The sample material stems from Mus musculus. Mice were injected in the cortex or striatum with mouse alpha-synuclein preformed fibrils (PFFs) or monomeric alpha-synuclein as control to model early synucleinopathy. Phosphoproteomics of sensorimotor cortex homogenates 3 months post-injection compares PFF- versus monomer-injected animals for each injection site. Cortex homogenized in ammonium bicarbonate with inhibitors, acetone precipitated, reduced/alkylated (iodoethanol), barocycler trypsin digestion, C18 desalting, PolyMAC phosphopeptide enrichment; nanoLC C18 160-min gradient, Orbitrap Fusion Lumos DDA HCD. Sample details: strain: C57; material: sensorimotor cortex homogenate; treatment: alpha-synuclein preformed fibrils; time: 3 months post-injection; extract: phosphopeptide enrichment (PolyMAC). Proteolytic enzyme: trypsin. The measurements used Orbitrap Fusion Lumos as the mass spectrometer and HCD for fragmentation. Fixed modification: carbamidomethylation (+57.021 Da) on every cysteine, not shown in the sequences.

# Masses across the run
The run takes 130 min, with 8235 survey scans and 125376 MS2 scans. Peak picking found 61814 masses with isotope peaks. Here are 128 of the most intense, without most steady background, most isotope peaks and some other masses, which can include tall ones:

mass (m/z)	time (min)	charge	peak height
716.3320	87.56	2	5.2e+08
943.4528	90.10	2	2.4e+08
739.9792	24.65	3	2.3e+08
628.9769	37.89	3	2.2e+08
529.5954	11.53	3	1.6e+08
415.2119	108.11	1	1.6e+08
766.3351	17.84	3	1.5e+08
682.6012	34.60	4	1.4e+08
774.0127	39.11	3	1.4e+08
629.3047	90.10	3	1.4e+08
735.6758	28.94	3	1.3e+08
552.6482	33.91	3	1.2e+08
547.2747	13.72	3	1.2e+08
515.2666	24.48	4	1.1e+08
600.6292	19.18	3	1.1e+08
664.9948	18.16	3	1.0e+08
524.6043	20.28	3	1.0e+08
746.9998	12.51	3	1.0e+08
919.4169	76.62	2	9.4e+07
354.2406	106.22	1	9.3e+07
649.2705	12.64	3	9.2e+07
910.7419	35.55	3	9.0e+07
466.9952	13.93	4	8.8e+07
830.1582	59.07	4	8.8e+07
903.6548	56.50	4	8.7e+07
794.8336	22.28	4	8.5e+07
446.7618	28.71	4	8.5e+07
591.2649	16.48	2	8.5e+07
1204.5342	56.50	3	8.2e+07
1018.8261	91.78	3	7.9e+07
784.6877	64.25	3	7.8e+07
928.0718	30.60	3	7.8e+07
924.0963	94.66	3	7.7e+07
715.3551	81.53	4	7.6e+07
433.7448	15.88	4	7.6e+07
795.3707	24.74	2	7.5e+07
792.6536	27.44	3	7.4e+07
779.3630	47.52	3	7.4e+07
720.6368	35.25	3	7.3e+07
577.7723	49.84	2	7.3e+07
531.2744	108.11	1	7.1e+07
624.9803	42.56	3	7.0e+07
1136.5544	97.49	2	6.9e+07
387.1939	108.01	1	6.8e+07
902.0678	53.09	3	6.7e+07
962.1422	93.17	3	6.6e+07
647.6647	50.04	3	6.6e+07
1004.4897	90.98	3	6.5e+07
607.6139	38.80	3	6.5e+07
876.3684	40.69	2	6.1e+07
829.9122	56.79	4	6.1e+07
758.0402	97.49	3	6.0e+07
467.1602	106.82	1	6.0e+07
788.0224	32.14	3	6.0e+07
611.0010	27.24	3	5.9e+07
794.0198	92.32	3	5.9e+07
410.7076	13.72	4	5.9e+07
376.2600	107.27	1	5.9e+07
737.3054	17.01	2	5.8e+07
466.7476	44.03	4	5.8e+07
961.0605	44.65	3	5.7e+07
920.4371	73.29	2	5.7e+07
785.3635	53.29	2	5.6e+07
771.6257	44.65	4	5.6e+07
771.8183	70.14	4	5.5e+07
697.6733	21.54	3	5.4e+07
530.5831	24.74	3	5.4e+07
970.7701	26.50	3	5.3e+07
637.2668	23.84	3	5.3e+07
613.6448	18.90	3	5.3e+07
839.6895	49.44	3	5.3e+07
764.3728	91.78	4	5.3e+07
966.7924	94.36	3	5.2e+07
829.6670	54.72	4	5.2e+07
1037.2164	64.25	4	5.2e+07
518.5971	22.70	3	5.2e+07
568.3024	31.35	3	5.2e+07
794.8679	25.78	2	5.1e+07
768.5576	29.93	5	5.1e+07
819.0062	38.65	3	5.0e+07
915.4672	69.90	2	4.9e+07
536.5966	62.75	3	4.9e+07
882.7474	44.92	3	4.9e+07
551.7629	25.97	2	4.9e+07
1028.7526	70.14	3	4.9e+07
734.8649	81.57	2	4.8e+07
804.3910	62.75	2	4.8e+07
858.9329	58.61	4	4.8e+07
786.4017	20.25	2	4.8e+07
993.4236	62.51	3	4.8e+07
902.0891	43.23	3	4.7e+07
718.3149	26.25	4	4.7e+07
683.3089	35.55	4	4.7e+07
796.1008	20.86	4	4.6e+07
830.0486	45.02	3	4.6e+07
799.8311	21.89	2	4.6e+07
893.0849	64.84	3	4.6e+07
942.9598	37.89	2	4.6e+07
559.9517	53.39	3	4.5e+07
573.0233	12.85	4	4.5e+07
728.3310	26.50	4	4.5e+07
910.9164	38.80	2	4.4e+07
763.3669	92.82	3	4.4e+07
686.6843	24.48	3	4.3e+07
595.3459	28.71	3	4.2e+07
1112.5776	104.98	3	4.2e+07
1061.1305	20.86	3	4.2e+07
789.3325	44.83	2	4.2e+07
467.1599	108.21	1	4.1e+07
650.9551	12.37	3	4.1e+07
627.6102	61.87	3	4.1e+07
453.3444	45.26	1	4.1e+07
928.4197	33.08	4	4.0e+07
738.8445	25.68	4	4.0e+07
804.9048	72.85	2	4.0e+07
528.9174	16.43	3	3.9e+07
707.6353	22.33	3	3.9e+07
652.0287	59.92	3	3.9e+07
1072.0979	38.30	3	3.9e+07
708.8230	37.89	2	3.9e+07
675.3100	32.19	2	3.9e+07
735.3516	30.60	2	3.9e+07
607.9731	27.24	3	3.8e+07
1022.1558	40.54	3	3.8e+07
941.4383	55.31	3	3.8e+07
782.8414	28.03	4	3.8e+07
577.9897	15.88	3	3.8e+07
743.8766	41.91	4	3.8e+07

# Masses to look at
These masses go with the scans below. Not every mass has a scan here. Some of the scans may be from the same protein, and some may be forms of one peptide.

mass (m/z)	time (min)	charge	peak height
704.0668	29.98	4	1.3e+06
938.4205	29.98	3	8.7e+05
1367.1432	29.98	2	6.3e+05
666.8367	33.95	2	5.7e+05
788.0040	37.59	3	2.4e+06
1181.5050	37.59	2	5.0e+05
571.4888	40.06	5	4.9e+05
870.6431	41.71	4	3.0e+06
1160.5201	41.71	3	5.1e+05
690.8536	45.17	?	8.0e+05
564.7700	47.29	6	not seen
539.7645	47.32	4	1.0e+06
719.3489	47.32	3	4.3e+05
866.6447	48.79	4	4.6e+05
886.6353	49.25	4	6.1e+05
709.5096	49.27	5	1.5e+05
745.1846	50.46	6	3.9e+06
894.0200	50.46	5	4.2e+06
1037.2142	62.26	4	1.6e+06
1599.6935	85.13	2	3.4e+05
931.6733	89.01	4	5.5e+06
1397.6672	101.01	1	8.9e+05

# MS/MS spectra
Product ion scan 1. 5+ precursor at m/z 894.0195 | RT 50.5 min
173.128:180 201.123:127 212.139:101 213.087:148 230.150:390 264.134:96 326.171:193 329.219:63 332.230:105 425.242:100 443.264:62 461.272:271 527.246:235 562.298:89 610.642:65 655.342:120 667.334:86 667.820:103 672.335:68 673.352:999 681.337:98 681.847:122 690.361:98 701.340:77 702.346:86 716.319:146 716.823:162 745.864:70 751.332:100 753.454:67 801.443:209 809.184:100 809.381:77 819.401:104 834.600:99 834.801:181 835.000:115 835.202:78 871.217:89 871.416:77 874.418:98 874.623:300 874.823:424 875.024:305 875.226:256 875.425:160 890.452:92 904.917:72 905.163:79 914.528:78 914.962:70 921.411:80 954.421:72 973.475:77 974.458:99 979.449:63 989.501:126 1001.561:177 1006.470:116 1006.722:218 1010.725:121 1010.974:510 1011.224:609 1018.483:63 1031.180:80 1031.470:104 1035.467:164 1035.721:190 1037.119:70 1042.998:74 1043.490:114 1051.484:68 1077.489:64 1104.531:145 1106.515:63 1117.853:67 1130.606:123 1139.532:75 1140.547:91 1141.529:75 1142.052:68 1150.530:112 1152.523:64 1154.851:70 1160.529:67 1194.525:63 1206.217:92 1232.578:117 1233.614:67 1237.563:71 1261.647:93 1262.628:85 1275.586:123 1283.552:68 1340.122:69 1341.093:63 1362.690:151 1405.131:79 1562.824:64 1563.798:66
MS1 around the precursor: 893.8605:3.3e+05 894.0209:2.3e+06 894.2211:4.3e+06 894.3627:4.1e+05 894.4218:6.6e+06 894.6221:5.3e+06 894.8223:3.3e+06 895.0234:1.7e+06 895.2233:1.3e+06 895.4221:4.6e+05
Interpretation: VTKPDLVHQEAVDKEESYES(+79.97)SGEHESLTMESLKPDEGKK, probability 40%; or VTKPDLVHQEAVDKEESYESS(+79.97)GEHESLTMESLKPDEGKK, probability 30%; or VTKPDLVHQEAVDKEES(+79.97)YESSGEHESLTMESLKPDEGKK, probability 25%
Too few site-determining ions to place the modification firmly.
From: Microtubule-associated protein 2 (Map2, P20357)
Peak labels, assuming the first: 332.23 is y3 | 461.27 is y4 | 673.35 is y6 | 801.44 is y7 | 914.53 is y8 | 1001.56 is y9 | 1130.61 is y10 | 1261.65 is y11 | 1362.69 is y12 | 681.85 is y12 2+ | 1562.82 is y14 | 914.96 is y16 2+ | 672.34 is y18 3+ | 701.34 is y19 3+ | 201.12 is b2 | 329.22 is b3 | 753.45 is b7 | 1035.47 is b27 3+ | 443.26 is y4-H2O | 655.34 is y6-H2O | 1043.00 is y19-NH3 2+ | 1150.53 is y21-H3PO4 2+ | 1275.59 is y23-H3PO4 2+ | 1340.12 is y24-H3PO4 2+ | 173.13 is a2 | 874.42 is p-H3PO4 5+ | 326.17 is int PDL | 425.24 is int PDLV | 527.25 is int PDEGK | 562.30 is int PDLVH | 690.36 is int PDLVHQ | 874.62 is p-H3PO4 5+ 13C | 874.82 is p-H3PO4 5+ 13C2 | 875.02 is p-H3PO4 5+ 13C3

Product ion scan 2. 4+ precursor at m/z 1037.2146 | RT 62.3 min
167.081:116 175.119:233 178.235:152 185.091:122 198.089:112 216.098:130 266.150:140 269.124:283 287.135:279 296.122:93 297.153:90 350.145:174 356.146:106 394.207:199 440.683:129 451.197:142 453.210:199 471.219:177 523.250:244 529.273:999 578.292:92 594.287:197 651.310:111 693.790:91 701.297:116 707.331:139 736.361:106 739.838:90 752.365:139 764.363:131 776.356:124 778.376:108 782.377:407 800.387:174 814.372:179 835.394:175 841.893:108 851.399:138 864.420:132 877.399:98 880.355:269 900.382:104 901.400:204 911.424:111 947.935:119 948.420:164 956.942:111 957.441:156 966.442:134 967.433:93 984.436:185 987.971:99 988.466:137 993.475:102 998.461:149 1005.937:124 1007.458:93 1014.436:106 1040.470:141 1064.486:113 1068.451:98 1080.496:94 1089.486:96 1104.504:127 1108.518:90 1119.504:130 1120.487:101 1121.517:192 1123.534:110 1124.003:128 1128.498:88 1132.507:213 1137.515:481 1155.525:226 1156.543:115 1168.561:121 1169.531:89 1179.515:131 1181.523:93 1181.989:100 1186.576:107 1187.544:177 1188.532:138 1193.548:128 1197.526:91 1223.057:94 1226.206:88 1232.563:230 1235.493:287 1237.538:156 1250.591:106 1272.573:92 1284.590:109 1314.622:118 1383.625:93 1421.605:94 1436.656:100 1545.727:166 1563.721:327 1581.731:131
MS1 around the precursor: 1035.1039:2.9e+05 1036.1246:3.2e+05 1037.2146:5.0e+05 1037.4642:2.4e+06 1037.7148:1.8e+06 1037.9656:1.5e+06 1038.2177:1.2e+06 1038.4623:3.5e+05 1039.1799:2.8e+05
Interpretation: ASQPSPPAQEAGYSTLAQSYTPDHPSELPEEPSS(+79.97)PQER, probability 70%; or ASQPSPPAQEAGYSTLAQSYTPDHPSELPEEPS(+79.97)SPQER, probability 30%
Too few site-determining ions to place the modification firmly.
From: Microtubule-associated protein 2 (Map2, P20357)
Peak labels, assuming the first: 175.12 is y1 | 529.27 is y4 | 880.36 is y7 | 440.68 is y7 2+ | 1235.49 is y10 | 1005.94 is y17 2+ | 1137.52 is y30 3+ | 287.14 is b3 | 471.22 is b5 | 736.36 is b8 | 864.42 is b9 | 993.48 is b10 | 1064.49 is b11 | 1121.52 is b12 | 1284.59 is b13 | 782.38 is y7-H3PO4 | 911.42 is y8-H3PO4 | 1040.47 is y9-H3PO4 | 1250.59 is y11-H3PO4 | 1563.72 is y14-H3PO4 | 956.94 is y17-H3PO4 2+ | 1007.46 is y18-H3PO4 2+ | 1132.51 is y20-H3PO4 2+ | 269.12 is b3-H2O | 453.21 is b5-H2O | 1104.50 is b12-NH3 | 266.15 is int PPA | 297.15 is int PAQ | 350.15 is int PDH | 356.15 is int PEE | 394.21 is int PPAQ | 451.20 is int TPDH | 523.25 is int PPAQE | 578.29 is int PSPPAQ | 594.29 is int PPAQEA | 957.44 is y17-H3PO4 2+ 13C

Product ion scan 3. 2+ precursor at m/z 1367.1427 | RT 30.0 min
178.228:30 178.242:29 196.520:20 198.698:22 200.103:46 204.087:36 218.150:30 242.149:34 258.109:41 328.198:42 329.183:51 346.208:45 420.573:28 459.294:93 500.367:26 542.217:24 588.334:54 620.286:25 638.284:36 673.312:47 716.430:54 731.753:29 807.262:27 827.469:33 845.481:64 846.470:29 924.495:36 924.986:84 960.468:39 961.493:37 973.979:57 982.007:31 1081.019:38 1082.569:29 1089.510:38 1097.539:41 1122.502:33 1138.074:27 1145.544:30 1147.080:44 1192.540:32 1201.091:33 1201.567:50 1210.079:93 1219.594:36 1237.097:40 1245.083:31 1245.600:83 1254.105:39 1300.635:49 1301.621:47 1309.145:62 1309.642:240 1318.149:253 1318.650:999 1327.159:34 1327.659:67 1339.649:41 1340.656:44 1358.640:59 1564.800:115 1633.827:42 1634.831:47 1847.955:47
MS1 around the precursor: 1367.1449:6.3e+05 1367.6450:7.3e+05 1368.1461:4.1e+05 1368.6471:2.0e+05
Interpretation: GSAQESLDTIS(+79.97)PKNQHDEKELQAK, probability 75%; or GSAQESLDT(+79.97)ISPKNQHDEKELQAK, probability 20%
Too few site-determining ions to place the modification firmly.
From: Microtubule-associated protein 2 (Map2, P20357)
Peak labels, assuming the first: 218.15 is y2 | 346.21 is y3 | 459.29 is y4 | 588.33 is y5 | 716.43 is y6 | 845.48 is y7 | 1097.54 is y9 | 1339.65 is y11 | 1564.80 is y13 | 673.31 is b7 | 328.20 is y3-H2O | 329.18 is y3-NH3 | 827.47 is y7-H2O | 1633.83 is y14-H3PO4 | 1847.96 is y16-H3PO4 | 924.50 is y16-H3PO4 2+ | 982.01 is y17-H3PO4 2+ | 542.22 is b6-H2O | 1145.54 is b21-H3PO4 2+ | 1245.08 is b23-H3PO4 2+ | 1318.15 is p-H3PO4 2+ | 1358.64 is p-NH3 2+ | 1340.66 is y11 13C | 1634.83 is y14-H3PO4 13C

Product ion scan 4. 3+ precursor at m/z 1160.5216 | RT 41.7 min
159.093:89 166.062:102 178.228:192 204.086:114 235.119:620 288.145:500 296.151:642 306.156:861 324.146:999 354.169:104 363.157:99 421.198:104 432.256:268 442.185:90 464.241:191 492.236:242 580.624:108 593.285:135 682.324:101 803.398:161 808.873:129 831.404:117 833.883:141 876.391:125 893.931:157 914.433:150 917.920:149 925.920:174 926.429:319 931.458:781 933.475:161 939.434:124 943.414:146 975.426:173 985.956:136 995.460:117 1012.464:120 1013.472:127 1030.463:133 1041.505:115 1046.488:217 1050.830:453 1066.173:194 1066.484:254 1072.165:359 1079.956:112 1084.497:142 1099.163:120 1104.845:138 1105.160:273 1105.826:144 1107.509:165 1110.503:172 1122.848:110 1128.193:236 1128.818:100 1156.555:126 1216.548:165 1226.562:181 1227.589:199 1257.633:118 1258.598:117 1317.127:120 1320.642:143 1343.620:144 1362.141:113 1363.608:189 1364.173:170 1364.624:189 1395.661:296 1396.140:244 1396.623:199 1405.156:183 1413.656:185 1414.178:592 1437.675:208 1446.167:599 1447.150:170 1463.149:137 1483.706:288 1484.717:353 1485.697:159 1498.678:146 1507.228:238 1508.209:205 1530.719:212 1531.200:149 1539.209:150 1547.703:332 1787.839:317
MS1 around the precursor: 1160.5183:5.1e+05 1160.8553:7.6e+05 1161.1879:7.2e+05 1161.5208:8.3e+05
Interpretation: APHWTSASLTEAAAHPHS(+79.97)PEM(+15.99)KDQGGAGEGLSR, probability 85%; or none of these, probability 15%
From: Microtubule-associated protein 2 (Map2, P20357)
Peak labels: 432.26 is y4 | 803.40 is y9 | 931.46 is y10 | 1046.49 is y11 | 1547.70 is y15 | 306.16 is b3 | 492.24 is b4 | 593.29 is b5 | 1079.96 is b20 2+ | 914.43 is y10-NH3 | 1156.56 is y12-H2O | 1483.71 is y15-CH4SO | 808.87 is y16-H3PO4 2+ | 925.92 is y18-H3PO4 2+ | 288.15 is b3-H2O | 464.24 is a4 | 421.20 is int PHW | 159.09 is imm. W | 926.43 is y18-H3PO4 2+ 13C | 1484.72 is y15-CH4SO 13C

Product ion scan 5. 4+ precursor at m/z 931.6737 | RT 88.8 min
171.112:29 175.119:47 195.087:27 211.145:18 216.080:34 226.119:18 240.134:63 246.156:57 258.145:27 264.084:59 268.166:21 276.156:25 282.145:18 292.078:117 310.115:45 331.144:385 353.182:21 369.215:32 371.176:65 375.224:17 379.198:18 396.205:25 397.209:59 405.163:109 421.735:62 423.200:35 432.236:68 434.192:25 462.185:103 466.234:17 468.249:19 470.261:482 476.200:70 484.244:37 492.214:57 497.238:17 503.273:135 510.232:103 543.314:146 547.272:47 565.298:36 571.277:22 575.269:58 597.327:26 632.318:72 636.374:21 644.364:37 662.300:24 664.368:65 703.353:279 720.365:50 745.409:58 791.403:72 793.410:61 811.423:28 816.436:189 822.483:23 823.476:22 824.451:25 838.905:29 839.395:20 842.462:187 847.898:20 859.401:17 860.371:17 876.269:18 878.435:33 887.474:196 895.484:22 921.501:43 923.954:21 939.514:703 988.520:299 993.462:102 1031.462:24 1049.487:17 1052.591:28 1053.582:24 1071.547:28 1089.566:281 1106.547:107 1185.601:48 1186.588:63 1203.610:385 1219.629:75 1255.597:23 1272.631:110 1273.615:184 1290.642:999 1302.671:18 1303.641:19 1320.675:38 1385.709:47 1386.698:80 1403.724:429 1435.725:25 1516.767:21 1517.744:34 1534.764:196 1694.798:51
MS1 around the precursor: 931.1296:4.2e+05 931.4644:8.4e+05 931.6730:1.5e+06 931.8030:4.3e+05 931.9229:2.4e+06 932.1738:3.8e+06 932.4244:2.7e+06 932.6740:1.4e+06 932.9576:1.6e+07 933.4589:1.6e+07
Interpretation: GHDLSPLASDILTNTSGSMDEGDDY(+79.97)LPPTTPAVEK, probability 55%; or GHDLSPLASDILTNTS(+79.97)GSMDEGDDYLPPTTPAVEK, probability 15%; or GHDLSPLASDILTNTSGS(+79.97)MDEGDDYLPPTTPAVEK, probability 15%; or GHDLSPLASDILTNT(+79.97)SGSMDEGDDYLPPTTPAVEK, probability 10%
Too few site-determining ions to place the modification firmly.
From: Microtubule-associated protein 2 (Map2, P20357)
Peak labels, assuming the first: 276.16 is y2 | 375.22 is y3 | 543.31 is y5 | 644.36 is y6 | 745.41 is y7 | 842.46 is y8 | 421.74 is y8 2+ | 939.51 is y9 | 470.26 is y9 2+ | 1052.59 is y10 | 195.09 is b2 | 310.12 is b3 | 423.20 is b4 | 510.23 is b5 | 720.37 is b7 | 791.40 is b8 | 396.21 is b8 2+ | 878.44 is b9 | 993.46 is b10 | 497.24 is b10 2+ | 1106.55 is b11 | 1219.63 is b12 | 1320.68 is b13 | 258.15 is y2-H2O | 824.45 is y8-H2O | 921.50 is y9-H2O | 492.21 is b5-H2O | 1302.67 is b13-H2O | 1517.74 is b15-H2O | 268.17 is int PAV | 369.22 is int SPLA | 397.21 is int PPTT | 484.24 is int PLASD | 565.30 is int PPTTPA | 597.33 is int PLASDI

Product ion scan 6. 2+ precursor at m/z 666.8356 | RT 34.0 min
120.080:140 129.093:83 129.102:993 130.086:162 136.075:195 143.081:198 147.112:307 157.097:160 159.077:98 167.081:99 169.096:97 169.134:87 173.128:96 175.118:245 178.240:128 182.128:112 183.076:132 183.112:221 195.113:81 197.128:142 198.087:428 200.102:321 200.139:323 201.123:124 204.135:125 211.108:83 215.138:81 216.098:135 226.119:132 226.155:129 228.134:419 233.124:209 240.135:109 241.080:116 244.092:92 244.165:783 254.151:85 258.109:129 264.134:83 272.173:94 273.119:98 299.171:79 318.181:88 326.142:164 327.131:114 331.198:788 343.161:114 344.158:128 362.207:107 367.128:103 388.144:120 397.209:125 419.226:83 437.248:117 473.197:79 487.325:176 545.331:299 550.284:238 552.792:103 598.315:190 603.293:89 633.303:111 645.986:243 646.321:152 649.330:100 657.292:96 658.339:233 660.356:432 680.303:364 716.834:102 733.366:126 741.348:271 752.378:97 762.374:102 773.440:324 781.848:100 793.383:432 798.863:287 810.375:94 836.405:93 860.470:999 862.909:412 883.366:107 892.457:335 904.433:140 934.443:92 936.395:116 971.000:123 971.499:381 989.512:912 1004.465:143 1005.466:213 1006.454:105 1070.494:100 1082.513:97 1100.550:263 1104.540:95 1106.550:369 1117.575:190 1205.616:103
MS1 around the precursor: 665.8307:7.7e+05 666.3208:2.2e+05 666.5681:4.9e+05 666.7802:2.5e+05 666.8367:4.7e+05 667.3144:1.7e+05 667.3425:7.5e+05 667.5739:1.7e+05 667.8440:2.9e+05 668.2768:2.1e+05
Interpretation: GSAQESLDTISPK, probability 99%
From: Microtubule-associated protein 2 (Map2, P20357)
Peak labels: 147.11 is y1 | 244.17 is y2 | 331.20 is y3 | 545.33 is y5 | 660.36 is y6 | 773.44 is y7 | 860.47 is y8 | 989.51 is y9 | 1117.58 is y10 | 216.10 is b3 | 344.16 is b4 | 473.20 is b5 | 129.10 is y1-H2O | 130.09 is y1-NH3 | 226.16 is y2-H2O | 971.50 is y9-H2O | 1100.55 is y10-NH3 | 550.28 is y10-H2O 2+ | 198.09 is b3-H2O | 326.14 is b4-H2O | 327.13 is b4-NH3
Probably co-isolated: QVDVVITCTGNK, 2+, precursor 667.34. Ions: 228.13 is b2 | 343.16 is b3 | 419.23 is y4 | 680.30 is y6 | 793.38 is y7 | 892.46 is y8 | 1106.55 is y10 | 1205.62 is y11

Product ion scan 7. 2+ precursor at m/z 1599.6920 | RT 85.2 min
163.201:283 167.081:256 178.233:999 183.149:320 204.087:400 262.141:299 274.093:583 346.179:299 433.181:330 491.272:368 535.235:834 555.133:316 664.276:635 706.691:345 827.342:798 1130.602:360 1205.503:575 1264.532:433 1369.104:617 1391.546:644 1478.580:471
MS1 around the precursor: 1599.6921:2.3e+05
Interpretation: YTVPLPS(+79.97)PVQDSENLSGESGSFYEGTDDK, probability 70%; or YTVPLPSPVQDS(+79.97)ENLSGESGSFYEGTDDK, probability 15%; or YT(+79.97)VPLPSPVQDSENLSGESGSFYEGTDDK, probability 5%
Too few site-determining ions to place the modification firmly.
From: Microtubule-associated protein 2 (Map2, P20357)
Peak labels, assuming the first: 262.14 is y2 | 535.24 is y5 | 664.28 is y6 | 827.34 is y7 | 1205.50 is y11 | 1391.55 is y13 | 1478.58 is y14 | 1369.10 is y26-H3PO4 2+ | 346.18 is b3-H2O

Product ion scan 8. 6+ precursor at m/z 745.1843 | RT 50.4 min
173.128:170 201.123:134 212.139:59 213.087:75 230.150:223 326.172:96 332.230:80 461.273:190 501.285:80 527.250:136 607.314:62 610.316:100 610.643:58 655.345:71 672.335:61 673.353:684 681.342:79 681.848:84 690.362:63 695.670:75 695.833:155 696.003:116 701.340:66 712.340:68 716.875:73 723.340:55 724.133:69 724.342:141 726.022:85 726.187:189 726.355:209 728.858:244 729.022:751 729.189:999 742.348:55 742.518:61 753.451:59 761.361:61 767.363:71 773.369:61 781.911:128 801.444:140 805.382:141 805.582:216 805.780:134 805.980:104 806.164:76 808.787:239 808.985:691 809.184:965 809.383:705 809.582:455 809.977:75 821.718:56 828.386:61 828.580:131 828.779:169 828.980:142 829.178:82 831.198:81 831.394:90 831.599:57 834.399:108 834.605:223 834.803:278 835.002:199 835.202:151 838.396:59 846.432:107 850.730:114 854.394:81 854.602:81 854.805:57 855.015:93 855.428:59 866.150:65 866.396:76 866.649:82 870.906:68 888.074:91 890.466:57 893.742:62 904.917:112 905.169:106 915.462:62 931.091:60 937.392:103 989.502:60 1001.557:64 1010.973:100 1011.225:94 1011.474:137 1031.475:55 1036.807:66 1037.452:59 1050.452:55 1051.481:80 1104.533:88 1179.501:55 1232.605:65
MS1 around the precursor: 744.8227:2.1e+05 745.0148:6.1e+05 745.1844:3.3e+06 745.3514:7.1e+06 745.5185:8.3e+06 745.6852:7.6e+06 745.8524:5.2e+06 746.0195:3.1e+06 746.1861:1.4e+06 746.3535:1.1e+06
Interpretation: VTKPDLVHQEAVDKEESY(+79.97)ESSGEHESLTMESLKPDEGKK, probability 60%; or VTKPDLVHQEAVDKEES(+79.97)YESSGEHESLTMESLKPDEGKK, probability 10%; or VTKPDLVHQEAVDKEESYES(+79.97)SGEHESLTMESLKPDEGKK, probability 10%; or VTKPDLVHQEAVDKEESYESS(+79.97)GEHESLTMESLKPDEGKK, probability 5%
Too few site-determining ions to place the modification firmly.
From: Microtubule-associated protein 2 (Map2, P20357)
Peak labels, assuming the first: 332.23 is y3 | 461.27 is y4 | 673.35 is y6 | 801.44 is y7 | 1001.56 is y9 | 501.29 is y9 2+ | 681.85 is y12 2+ | 781.91 is y14 2+ | 846.43 is y15 2+ | 610.32 is y16 3+ | 672.34 is y18 3+ | 701.34 is y19 3+ | 773.37 is y21 3+ | 1050.45 is y27 3+ | 201.12 is b2 | 753.45 is b7 | 716.88 is b13 2+ | 655.35 is y6-H2O | 173.13 is a2 | 728.86 is p-H3PO4 6+ | 742.35 is p-NH3 6+ | 729.02 is p-H3PO4 6+ 13C | 729.19 is p-H3PO4 6+ 13C2 | 742.52 is p-NH3 6+ 13C

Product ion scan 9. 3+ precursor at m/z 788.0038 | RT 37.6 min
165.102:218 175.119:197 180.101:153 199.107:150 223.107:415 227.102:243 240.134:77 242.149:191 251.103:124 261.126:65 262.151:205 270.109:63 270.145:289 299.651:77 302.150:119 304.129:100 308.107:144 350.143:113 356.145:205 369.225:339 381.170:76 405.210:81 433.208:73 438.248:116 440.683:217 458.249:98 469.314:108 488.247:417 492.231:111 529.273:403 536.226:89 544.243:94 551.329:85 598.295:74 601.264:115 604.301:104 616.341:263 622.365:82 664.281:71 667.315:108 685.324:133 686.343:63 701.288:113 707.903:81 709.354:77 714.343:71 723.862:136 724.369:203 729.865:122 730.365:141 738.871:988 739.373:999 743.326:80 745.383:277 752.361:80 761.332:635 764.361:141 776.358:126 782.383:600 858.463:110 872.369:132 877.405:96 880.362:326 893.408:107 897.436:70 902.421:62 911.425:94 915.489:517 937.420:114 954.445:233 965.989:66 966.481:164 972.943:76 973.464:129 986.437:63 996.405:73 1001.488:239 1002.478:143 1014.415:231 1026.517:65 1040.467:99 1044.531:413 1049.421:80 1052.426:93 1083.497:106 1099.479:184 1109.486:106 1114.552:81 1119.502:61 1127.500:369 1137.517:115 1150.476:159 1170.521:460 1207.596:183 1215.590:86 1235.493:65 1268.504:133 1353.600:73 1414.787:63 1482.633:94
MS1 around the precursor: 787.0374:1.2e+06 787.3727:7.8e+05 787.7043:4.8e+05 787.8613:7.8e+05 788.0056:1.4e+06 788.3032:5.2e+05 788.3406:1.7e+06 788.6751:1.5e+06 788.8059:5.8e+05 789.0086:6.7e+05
Interpretation: SYTPDHPSELPEEPSS(+79.97)PQER, probability 98%
From: Microtubule-associated protein 2 (Map2, P20357)
Peak labels: 175.12 is y1 | 529.27 is y4 | 880.36 is y7 | 440.68 is y7 2+ | 1235.49 is y10 | 251.10 is b2 | 701.29 is b6 | 1014.42 is b9 | 1127.50 is b10 | 1353.60 is b12 | 1482.63 is b13 | 598.30 is y5-H3PO4 | 299.65 is y5-H3PO4 2+ | 685.32 is y6-H3PO4 | 782.38 is y7-H3PO4 | 911.43 is y8-H3PO4 | 1040.47 is y9-H3PO4 | 1137.52 is y10-H3PO4 | 996.41 is b9-H2O | 1109.49 is b10-H2O | 223.11 is a2 | 350.14 is int PDH | 356.15 is int PEE

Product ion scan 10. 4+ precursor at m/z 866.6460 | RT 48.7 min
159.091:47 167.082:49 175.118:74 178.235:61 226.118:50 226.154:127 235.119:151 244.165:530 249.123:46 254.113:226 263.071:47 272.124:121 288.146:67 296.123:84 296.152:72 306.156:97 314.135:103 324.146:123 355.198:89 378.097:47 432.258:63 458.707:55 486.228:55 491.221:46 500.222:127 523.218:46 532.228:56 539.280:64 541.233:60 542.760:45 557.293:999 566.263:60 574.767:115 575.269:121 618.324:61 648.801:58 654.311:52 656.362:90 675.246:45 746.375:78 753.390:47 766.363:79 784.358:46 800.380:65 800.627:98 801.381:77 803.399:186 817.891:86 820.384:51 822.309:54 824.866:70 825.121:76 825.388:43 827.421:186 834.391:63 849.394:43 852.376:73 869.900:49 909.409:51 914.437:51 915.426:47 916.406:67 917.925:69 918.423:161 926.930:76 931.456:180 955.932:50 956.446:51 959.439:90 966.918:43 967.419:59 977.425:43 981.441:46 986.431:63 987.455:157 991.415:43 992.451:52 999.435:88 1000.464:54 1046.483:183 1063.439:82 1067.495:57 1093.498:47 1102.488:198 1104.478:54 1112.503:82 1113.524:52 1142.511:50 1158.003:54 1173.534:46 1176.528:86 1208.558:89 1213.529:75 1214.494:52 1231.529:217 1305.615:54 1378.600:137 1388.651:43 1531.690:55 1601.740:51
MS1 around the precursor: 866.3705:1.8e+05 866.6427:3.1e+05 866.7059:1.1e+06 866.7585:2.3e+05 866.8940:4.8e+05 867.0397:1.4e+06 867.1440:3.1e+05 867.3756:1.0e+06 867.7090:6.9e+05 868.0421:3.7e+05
Interpretation: APHWTSAS(+79.97)LTEAAAHPHSPEMKDQGGAGEGLSR, probability 25%; or APHWTSASLTEAAAHPHS(+79.97)PEMKDQGGAGEGLSR, probability 20%; or APHWTS(+79.97)ASLTEAAAHPHSPEMKDQGGAGEGLSR, probability 20%; or APHWT(+79.97)SASLTEAAAHPHSPEMKDQGGAGEGLSR, probability 15%; or none of these, probability 20%
Too few site-determining ions to place the modification firmly.
From: Microtubule-associated protein 2 (Map2, P20357), if the peptide is right
Peak labels, assuming the first: 175.12 is y1 | 432.26 is y4 | 618.32 is y6 | 746.38 is y8 | 803.40 is y9 | 931.46 is y10 | 1046.48 is y11 | 1305.62 is y13 | 1531.69 is y15 | 766.36 is y15 2+ | 926.93 is y18 2+ | 849.39 is y25 3+ | 306.16 is b3 | 966.92 is b18 2+ | 914.44 is y10-NH3 | 1601.74 is y16-NH3 | 869.90 is y17-NH3 2+ | 918.42 is y18-NH3 2+ | 1093.50 is y22-NH3 2+ | 1208.56 is y24-NH3 2+ | 288.15 is b3-H2O | 575.27 is b5-H2O | 820.38 is b8-H3PO4 | 917.93 is b18-H3PO4 2+ | 254.11 is int EAA-H2O | 272.12 is int EAA | 296.12 is int SPE-H2O | 314.14 is int SPE | 159.09 is imm. W | 967.42 is b18 2+ 13C

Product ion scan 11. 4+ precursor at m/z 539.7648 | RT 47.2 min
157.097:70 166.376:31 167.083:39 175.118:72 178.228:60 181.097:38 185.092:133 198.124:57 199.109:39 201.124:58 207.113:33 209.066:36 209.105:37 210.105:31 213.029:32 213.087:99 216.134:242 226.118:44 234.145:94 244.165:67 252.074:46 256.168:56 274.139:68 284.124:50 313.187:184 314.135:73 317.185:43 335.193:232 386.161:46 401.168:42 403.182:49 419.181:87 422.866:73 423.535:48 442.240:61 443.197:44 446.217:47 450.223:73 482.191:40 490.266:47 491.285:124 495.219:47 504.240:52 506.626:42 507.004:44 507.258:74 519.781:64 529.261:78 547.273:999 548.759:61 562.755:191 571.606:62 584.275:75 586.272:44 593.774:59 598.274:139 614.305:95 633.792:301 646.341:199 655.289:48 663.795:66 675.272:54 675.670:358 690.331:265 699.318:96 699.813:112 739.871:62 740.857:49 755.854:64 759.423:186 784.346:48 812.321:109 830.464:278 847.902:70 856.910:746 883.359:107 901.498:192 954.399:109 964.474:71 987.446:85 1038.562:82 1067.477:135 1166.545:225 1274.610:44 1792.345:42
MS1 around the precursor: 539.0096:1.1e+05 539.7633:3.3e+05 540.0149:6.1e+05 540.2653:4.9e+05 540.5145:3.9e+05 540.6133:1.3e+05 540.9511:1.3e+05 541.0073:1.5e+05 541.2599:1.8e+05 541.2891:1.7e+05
Interpretation: MPSKPGEDFEHAALVPDTSK, probability 99%
From: Microtubule-associated protein 2 (Map2, P20357)
Peak labels: 234.15 is y2 | 335.19 is y3 | 450.22 is y4 | 547.27 is y5 | 274.14 is y5 2+ | 646.34 is y6 | 759.42 is y7 | 830.46 is y8 | 901.50 is y9 | 1038.56 is y10 | 519.78 is y10 2+ | 856.91 is y16 2+ | 571.61 is y16 3+ | 614.31 is y17 3+ | 964.47 is y18 2+ | 675.67 is y19 3+ | 507.00 is y19 4+ | 495.22 is b9 2+ | 419.18 is b11 3+ | 663.80 is b12 2+ | 699.32 is b13 2+ | 755.85 is b14 2+ | 504.24 is b14 3+ | 216.13 is y2-H2O | 317.19 is y3-H2O | 529.26 is y5-H2O | 442.24 is y9-H2O 2+ | 847.90 is y16-H2O 2+ | 655.29 is b12-NH3 2+ | 157.10 is int PS-CO | 167.08 is int PS-H2O | 185.09 is int PS | 209.11 is int HA | 213.09 is int PD | 256.17 is int AAL | 284.12 is int PGE | 313.19 is int PSK | 314.14 is int PDT | 401.17 is int PDTS | 507.26 is y19 4+ 13C

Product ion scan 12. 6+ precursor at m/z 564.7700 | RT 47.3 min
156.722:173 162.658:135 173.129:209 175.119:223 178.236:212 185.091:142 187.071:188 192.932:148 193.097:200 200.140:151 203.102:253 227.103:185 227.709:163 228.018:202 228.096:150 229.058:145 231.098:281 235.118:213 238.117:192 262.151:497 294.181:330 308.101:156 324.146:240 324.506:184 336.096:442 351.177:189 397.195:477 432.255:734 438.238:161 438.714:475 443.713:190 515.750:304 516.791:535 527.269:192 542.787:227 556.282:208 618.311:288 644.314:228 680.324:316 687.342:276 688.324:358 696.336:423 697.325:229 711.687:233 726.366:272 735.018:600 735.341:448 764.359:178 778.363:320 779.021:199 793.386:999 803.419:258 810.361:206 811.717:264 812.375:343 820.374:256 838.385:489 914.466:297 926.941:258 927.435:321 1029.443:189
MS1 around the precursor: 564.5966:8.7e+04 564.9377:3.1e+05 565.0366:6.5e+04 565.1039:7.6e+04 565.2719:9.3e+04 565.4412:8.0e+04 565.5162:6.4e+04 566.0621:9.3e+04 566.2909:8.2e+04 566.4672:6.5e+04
Interpretation: APHWTSASLTEAAAHPHSPEMKDQGGAGEGLSR, probability 90%
From: Microtubule-associated protein 2 (Map2, P20357)
Peak labels: 175.12 is y1 | 262.15 is y2 | 432.26 is y4 | 618.31 is y6 | 735.02 is y22 3+ | 811.72 is y24 3+ | 680.32 is b6 | 838.39 is b8 | 926.94 is b18 2+ | 644.31 is y13-H2O 2+ | 820.37 is b8-H2O | 351.18 is int AAAH | 927.44 is b18 2+ 13C

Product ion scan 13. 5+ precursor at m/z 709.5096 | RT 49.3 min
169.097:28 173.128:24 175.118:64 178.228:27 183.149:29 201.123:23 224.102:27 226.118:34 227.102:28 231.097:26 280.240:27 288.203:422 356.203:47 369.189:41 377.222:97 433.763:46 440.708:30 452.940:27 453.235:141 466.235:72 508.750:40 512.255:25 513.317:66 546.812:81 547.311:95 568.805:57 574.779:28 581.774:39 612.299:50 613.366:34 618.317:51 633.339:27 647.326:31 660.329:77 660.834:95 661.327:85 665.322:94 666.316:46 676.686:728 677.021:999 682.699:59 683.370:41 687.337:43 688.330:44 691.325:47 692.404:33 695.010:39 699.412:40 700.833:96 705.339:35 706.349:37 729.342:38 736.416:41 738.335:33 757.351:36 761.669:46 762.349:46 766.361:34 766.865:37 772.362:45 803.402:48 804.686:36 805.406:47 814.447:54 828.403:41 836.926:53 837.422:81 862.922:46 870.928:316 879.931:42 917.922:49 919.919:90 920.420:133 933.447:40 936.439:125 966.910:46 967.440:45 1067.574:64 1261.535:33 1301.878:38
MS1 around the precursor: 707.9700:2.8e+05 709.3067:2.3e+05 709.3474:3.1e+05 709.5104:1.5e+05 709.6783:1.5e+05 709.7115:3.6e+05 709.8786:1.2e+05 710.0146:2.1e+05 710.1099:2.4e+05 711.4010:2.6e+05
Interpretation: APHWTS(+79.97)ASLTEAAAHPHS(+79.97)PEMKDQGGAGEGLSR, probability 35%; or APHWT(+79.97)SASLTEAAAHPHS(+79.97)PEMKDQGGAGEGLSR, probability 25%; or APHWTSAS(+79.97)LTEAAAHPHS(+79.97)PEMKDQGGAGEGLSR, probability 20%; or none of these, probability 20%
Too few site-determining ions to place the modification firmly.
From: Microtubule-associated protein 2 (Map2, P20357)
Peak labels, assuming the first: 175.12 is y1 | 618.32 is y6 | 803.40 is y9 | 466.24 is y10 2+ | 766.36 is y15 2+ | 966.91 is y18 2+ | 761.67 is y22 3+ | 804.69 is y23 3+ | 169.10 is b2 | 1261.54 is b11 | 729.34 is y8-NH3 | 917.92 is y18-H3PO4 2+ | 933.45 is b9-H3PO4 | 757.35 is b15-H3PO4 2+ | 766.87 is y15 2+ 13C

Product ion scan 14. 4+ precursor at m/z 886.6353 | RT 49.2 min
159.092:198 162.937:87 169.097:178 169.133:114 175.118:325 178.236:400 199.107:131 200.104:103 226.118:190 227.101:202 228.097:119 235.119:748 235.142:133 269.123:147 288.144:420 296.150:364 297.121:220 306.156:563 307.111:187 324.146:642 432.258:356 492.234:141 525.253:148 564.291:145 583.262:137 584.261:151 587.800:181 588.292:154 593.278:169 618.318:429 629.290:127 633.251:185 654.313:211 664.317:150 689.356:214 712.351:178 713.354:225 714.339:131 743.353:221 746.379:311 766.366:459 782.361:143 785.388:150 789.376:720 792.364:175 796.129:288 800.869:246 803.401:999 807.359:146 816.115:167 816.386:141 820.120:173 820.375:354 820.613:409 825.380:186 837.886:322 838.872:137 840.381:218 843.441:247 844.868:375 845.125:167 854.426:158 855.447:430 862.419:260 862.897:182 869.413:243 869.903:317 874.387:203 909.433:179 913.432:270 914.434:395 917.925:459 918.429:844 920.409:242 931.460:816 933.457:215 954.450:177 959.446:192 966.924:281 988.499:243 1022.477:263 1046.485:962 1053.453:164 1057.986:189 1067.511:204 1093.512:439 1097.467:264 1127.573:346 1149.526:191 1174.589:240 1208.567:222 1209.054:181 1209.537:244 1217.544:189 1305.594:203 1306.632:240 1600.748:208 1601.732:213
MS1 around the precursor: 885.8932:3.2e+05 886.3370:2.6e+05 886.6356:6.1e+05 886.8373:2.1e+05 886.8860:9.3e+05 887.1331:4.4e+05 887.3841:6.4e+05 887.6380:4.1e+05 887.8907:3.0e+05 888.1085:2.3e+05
Against scan 4, the neutral mass is about 63.97 Da heavier. Recurring here: scan 4's b3, b4, b5, y4, y9, y10 and y11.
Interpretation: APHWTS(+79.97)ASLTEAAAHPHS(+79.97)PEMKDQGGAGEGLSR, probability 55%; or APHWTSAS(+79.97)LTEAAAHPHS(+79.97)PEMKDQGGAGEGLSR, probability 35%
Too few site-determining ions to place the modification firmly.
From: Microtubule-associated protein 2 (Map2, P20357)
Peak labels, assuming the first: 175.12 is y1 | 432.26 is y4 | 618.32 is y6 | 689.36 is y7 | 746.38 is y8 | 803.40 is y9 | 931.46 is y10 | 1046.49 is y11 | 1174.59 is y12 | 587.80 is y12 2+ | 766.37 is y15 2+ | 966.92 is y18 2+ | 169.10 is b2 | 306.16 is b3 | 492.23 is b4 | 593.28 is b5 | 785.39 is y9-H2O | 914.43 is y10-NH3 | 1600.75 is y16-H3PO4 | 800.87 is y16-H3PO4 2+ | 869.41 is y17-H3PO4 2+ | 917.93 is y18-H3PO4 2+ | 1097.47 is y21-H2O 2+ | 288.14 is b3-H2O | 820.38 is b8-H3PO4 | 933.46 is b9-H3PO4 | 159.09 is imm. W | 918.43 is y18-H3PO4 2+ 13C

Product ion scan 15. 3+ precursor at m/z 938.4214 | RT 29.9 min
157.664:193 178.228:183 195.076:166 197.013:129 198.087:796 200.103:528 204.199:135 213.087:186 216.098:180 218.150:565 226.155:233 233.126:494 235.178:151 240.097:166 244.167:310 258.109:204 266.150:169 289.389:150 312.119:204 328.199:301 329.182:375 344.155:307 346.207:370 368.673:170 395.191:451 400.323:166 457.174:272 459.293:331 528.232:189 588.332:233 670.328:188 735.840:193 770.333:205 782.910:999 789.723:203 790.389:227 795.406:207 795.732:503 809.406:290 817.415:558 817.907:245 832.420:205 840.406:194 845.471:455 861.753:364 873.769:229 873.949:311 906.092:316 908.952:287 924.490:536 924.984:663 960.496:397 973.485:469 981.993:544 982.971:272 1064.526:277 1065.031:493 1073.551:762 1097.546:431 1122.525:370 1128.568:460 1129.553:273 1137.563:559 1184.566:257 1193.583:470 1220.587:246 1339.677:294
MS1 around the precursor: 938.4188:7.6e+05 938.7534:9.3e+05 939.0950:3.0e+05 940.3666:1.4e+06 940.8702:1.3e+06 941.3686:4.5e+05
Interpretation: GSAQES(+79.97)LDTIS(+79.97)PKNQHDEKELQAK, probability 98%
From: Microtubule-associated protein 2 (Map2, P20357)
Peak labels: 218.15 is y2 | 346.21 is y3 | 459.29 is y4 | 588.33 is y5 | 845.47 is y7 | 960.50 is y8 | 1097.55 is y9 | 1339.68 is y11 | 670.33 is y11 2+ | 782.91 is y13 2+ | 973.49 is y16 2+ | 216.10 is b3 | 344.16 is b4 | 328.20 is y3-H2O | 329.18 is y3-NH3 | 817.42 is y14-H3PO4 2+ | 873.95 is y15-H3PO4 2+ | 924.49 is y16-H3PO4 2+ | 981.99 is y17-H3PO4 2+ | 198.09 is b3-H2O | 770.33 is b8-H3PO4 | 924.98 is y16-H3PO4 2+ 13C

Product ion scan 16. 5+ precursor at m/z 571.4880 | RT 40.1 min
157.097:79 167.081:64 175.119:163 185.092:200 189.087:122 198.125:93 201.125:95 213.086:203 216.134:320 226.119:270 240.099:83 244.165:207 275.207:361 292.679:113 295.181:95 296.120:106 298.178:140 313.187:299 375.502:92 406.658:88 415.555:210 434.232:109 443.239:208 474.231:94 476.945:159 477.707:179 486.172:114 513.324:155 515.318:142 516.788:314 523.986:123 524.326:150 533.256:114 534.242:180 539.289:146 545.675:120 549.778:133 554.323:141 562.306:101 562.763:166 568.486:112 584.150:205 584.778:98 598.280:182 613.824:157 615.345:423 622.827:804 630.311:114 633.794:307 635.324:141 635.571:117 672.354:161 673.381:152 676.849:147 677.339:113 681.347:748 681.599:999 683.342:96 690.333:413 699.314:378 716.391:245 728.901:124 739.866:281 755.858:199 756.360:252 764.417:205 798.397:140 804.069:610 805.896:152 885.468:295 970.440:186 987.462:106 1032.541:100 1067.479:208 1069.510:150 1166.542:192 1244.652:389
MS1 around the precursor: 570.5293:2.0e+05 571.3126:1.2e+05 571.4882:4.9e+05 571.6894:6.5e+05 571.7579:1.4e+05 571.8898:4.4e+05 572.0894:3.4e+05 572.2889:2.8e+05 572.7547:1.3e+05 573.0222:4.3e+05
Against scan 11, this peptide measures about 697.37 Da heavier. The peaks in common include that scan's b13 2+ and b14 2+. Moved by the same mass, divided by the ion's charge: scan 11's y5 to 1244.65 (y11 here), y5 2+ to 622.83 (y11 2+ here), y16 3+ to 804.07 (y22 3+ here).
Interpretation: MPSKPGEDFEHAALVPDTSKTPQDKK, probability 90%
From: Microtubule-associated protein 2 (Map2, P20357)
Peak labels: 275.21 is y2 | 615.35 is y5 | 716.39 is y6 | 516.79 is y9 2+ | 1244.65 is y11 | 622.83 is y11 2+ | 415.56 is y11 3+ | 672.35 is y12 2+ | 728.90 is y13 2+ | 764.42 is y14 2+ | 804.07 is y22 3+ | 699.31 is b13 2+ | 755.86 is b14 2+ | 1069.51 is b20 2+ | 613.82 is y11-H2O 2+ | 313.19 is int PSK | 630.31 is int PDTSKT | 756.36 is b14 2+ 13C

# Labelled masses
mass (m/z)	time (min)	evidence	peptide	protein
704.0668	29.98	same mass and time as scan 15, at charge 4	GSAQES(+79.97)LDTIS(+79.97)PKNQHDEKELQAK	Map2
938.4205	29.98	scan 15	GSAQES(+79.97)LDTIS(+79.97)PKNQHDEKELQAK	Map2
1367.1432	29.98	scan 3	GSAQESLDTIS(+79.97)PKNQHDEKELQAK (site uncertain)	Map2
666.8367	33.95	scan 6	GSAQESLDTISPK	Map2
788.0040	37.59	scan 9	SYTPDHPSELPEEPSS(+79.97)PQER	Map2
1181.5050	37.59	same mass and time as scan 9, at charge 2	SYTPDHPSELPEEPSS(+79.97)PQER	Map2
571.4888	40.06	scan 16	MPSKPGEDFEHAALVPDTSKTPQDKK	Map2
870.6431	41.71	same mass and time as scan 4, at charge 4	APHWTSASLTEAAAHPHS(+79.97)PEM(+15.99)KDQGGAGEGLSR	Map2
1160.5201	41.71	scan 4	APHWTSASLTEAAAHPHS(+79.97)PEM(+15.99)KDQGGAGEGLSR	Map2
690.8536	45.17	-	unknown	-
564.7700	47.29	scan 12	APHWTSASLTEAAAHPHSPEMKDQGGAGEGLSR	Map2
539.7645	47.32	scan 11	MPSKPGEDFEHAALVPDTSK	Map2
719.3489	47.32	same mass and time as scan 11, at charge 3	MPSKPGEDFEHAALVPDTSK	Map2
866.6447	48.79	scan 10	APHWTSAS(+79.97)LTEAAAHPHSPEMKDQGGAGEGLSR (only a guess)	Map2, if the peptide is right
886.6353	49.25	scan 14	APHWTS(+79.97)ASLTEAAAHPHS(+79.97)PEMKDQGGAGEGLSR (site uncertain)	Map2
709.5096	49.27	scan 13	APHWTS(+79.97)ASLTEAAAHPHS(+79.97)PEMKDQGGAGEGLSR (site uncertain)	Map2
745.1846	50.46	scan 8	VTKPDLVHQEAVDKEESY(+79.97)ESSGEHESLTMESLKPDEGKK (site uncertain)	Map2
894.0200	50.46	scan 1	VTKPDLVHQEAVDKEESYES(+79.97)SGEHESLTMESLKPDEGKK (site uncertain)	Map2
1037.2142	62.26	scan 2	ASQPSPPAQEAGYSTLAQSYTPDHPSELPEEPSS(+79.97)PQER (site uncertain)	Map2
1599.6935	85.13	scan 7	YTVPLPS(+79.97)PVQDSENLSGESGSFYEGTDDK (site uncertain)	Map2
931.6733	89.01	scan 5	GHDLSPLASDILTNTSGSMDEGDDY(+79.97)LPPTTPAVEK (site uncertain)	Map2
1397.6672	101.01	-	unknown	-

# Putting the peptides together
- Scans 1, 2, 3, 4, 5, 6, 7, 8, 9, 11, 12, 13, 14, 15 and 16: 10 peptides of Microtubule-associated protein 2 (Map2, P20357). These scans cover residues 11-43, 184-209, 598-659, 722-756, 877-905 and 1120-1158 of its 1828 residues. Scan 10 may belong here too.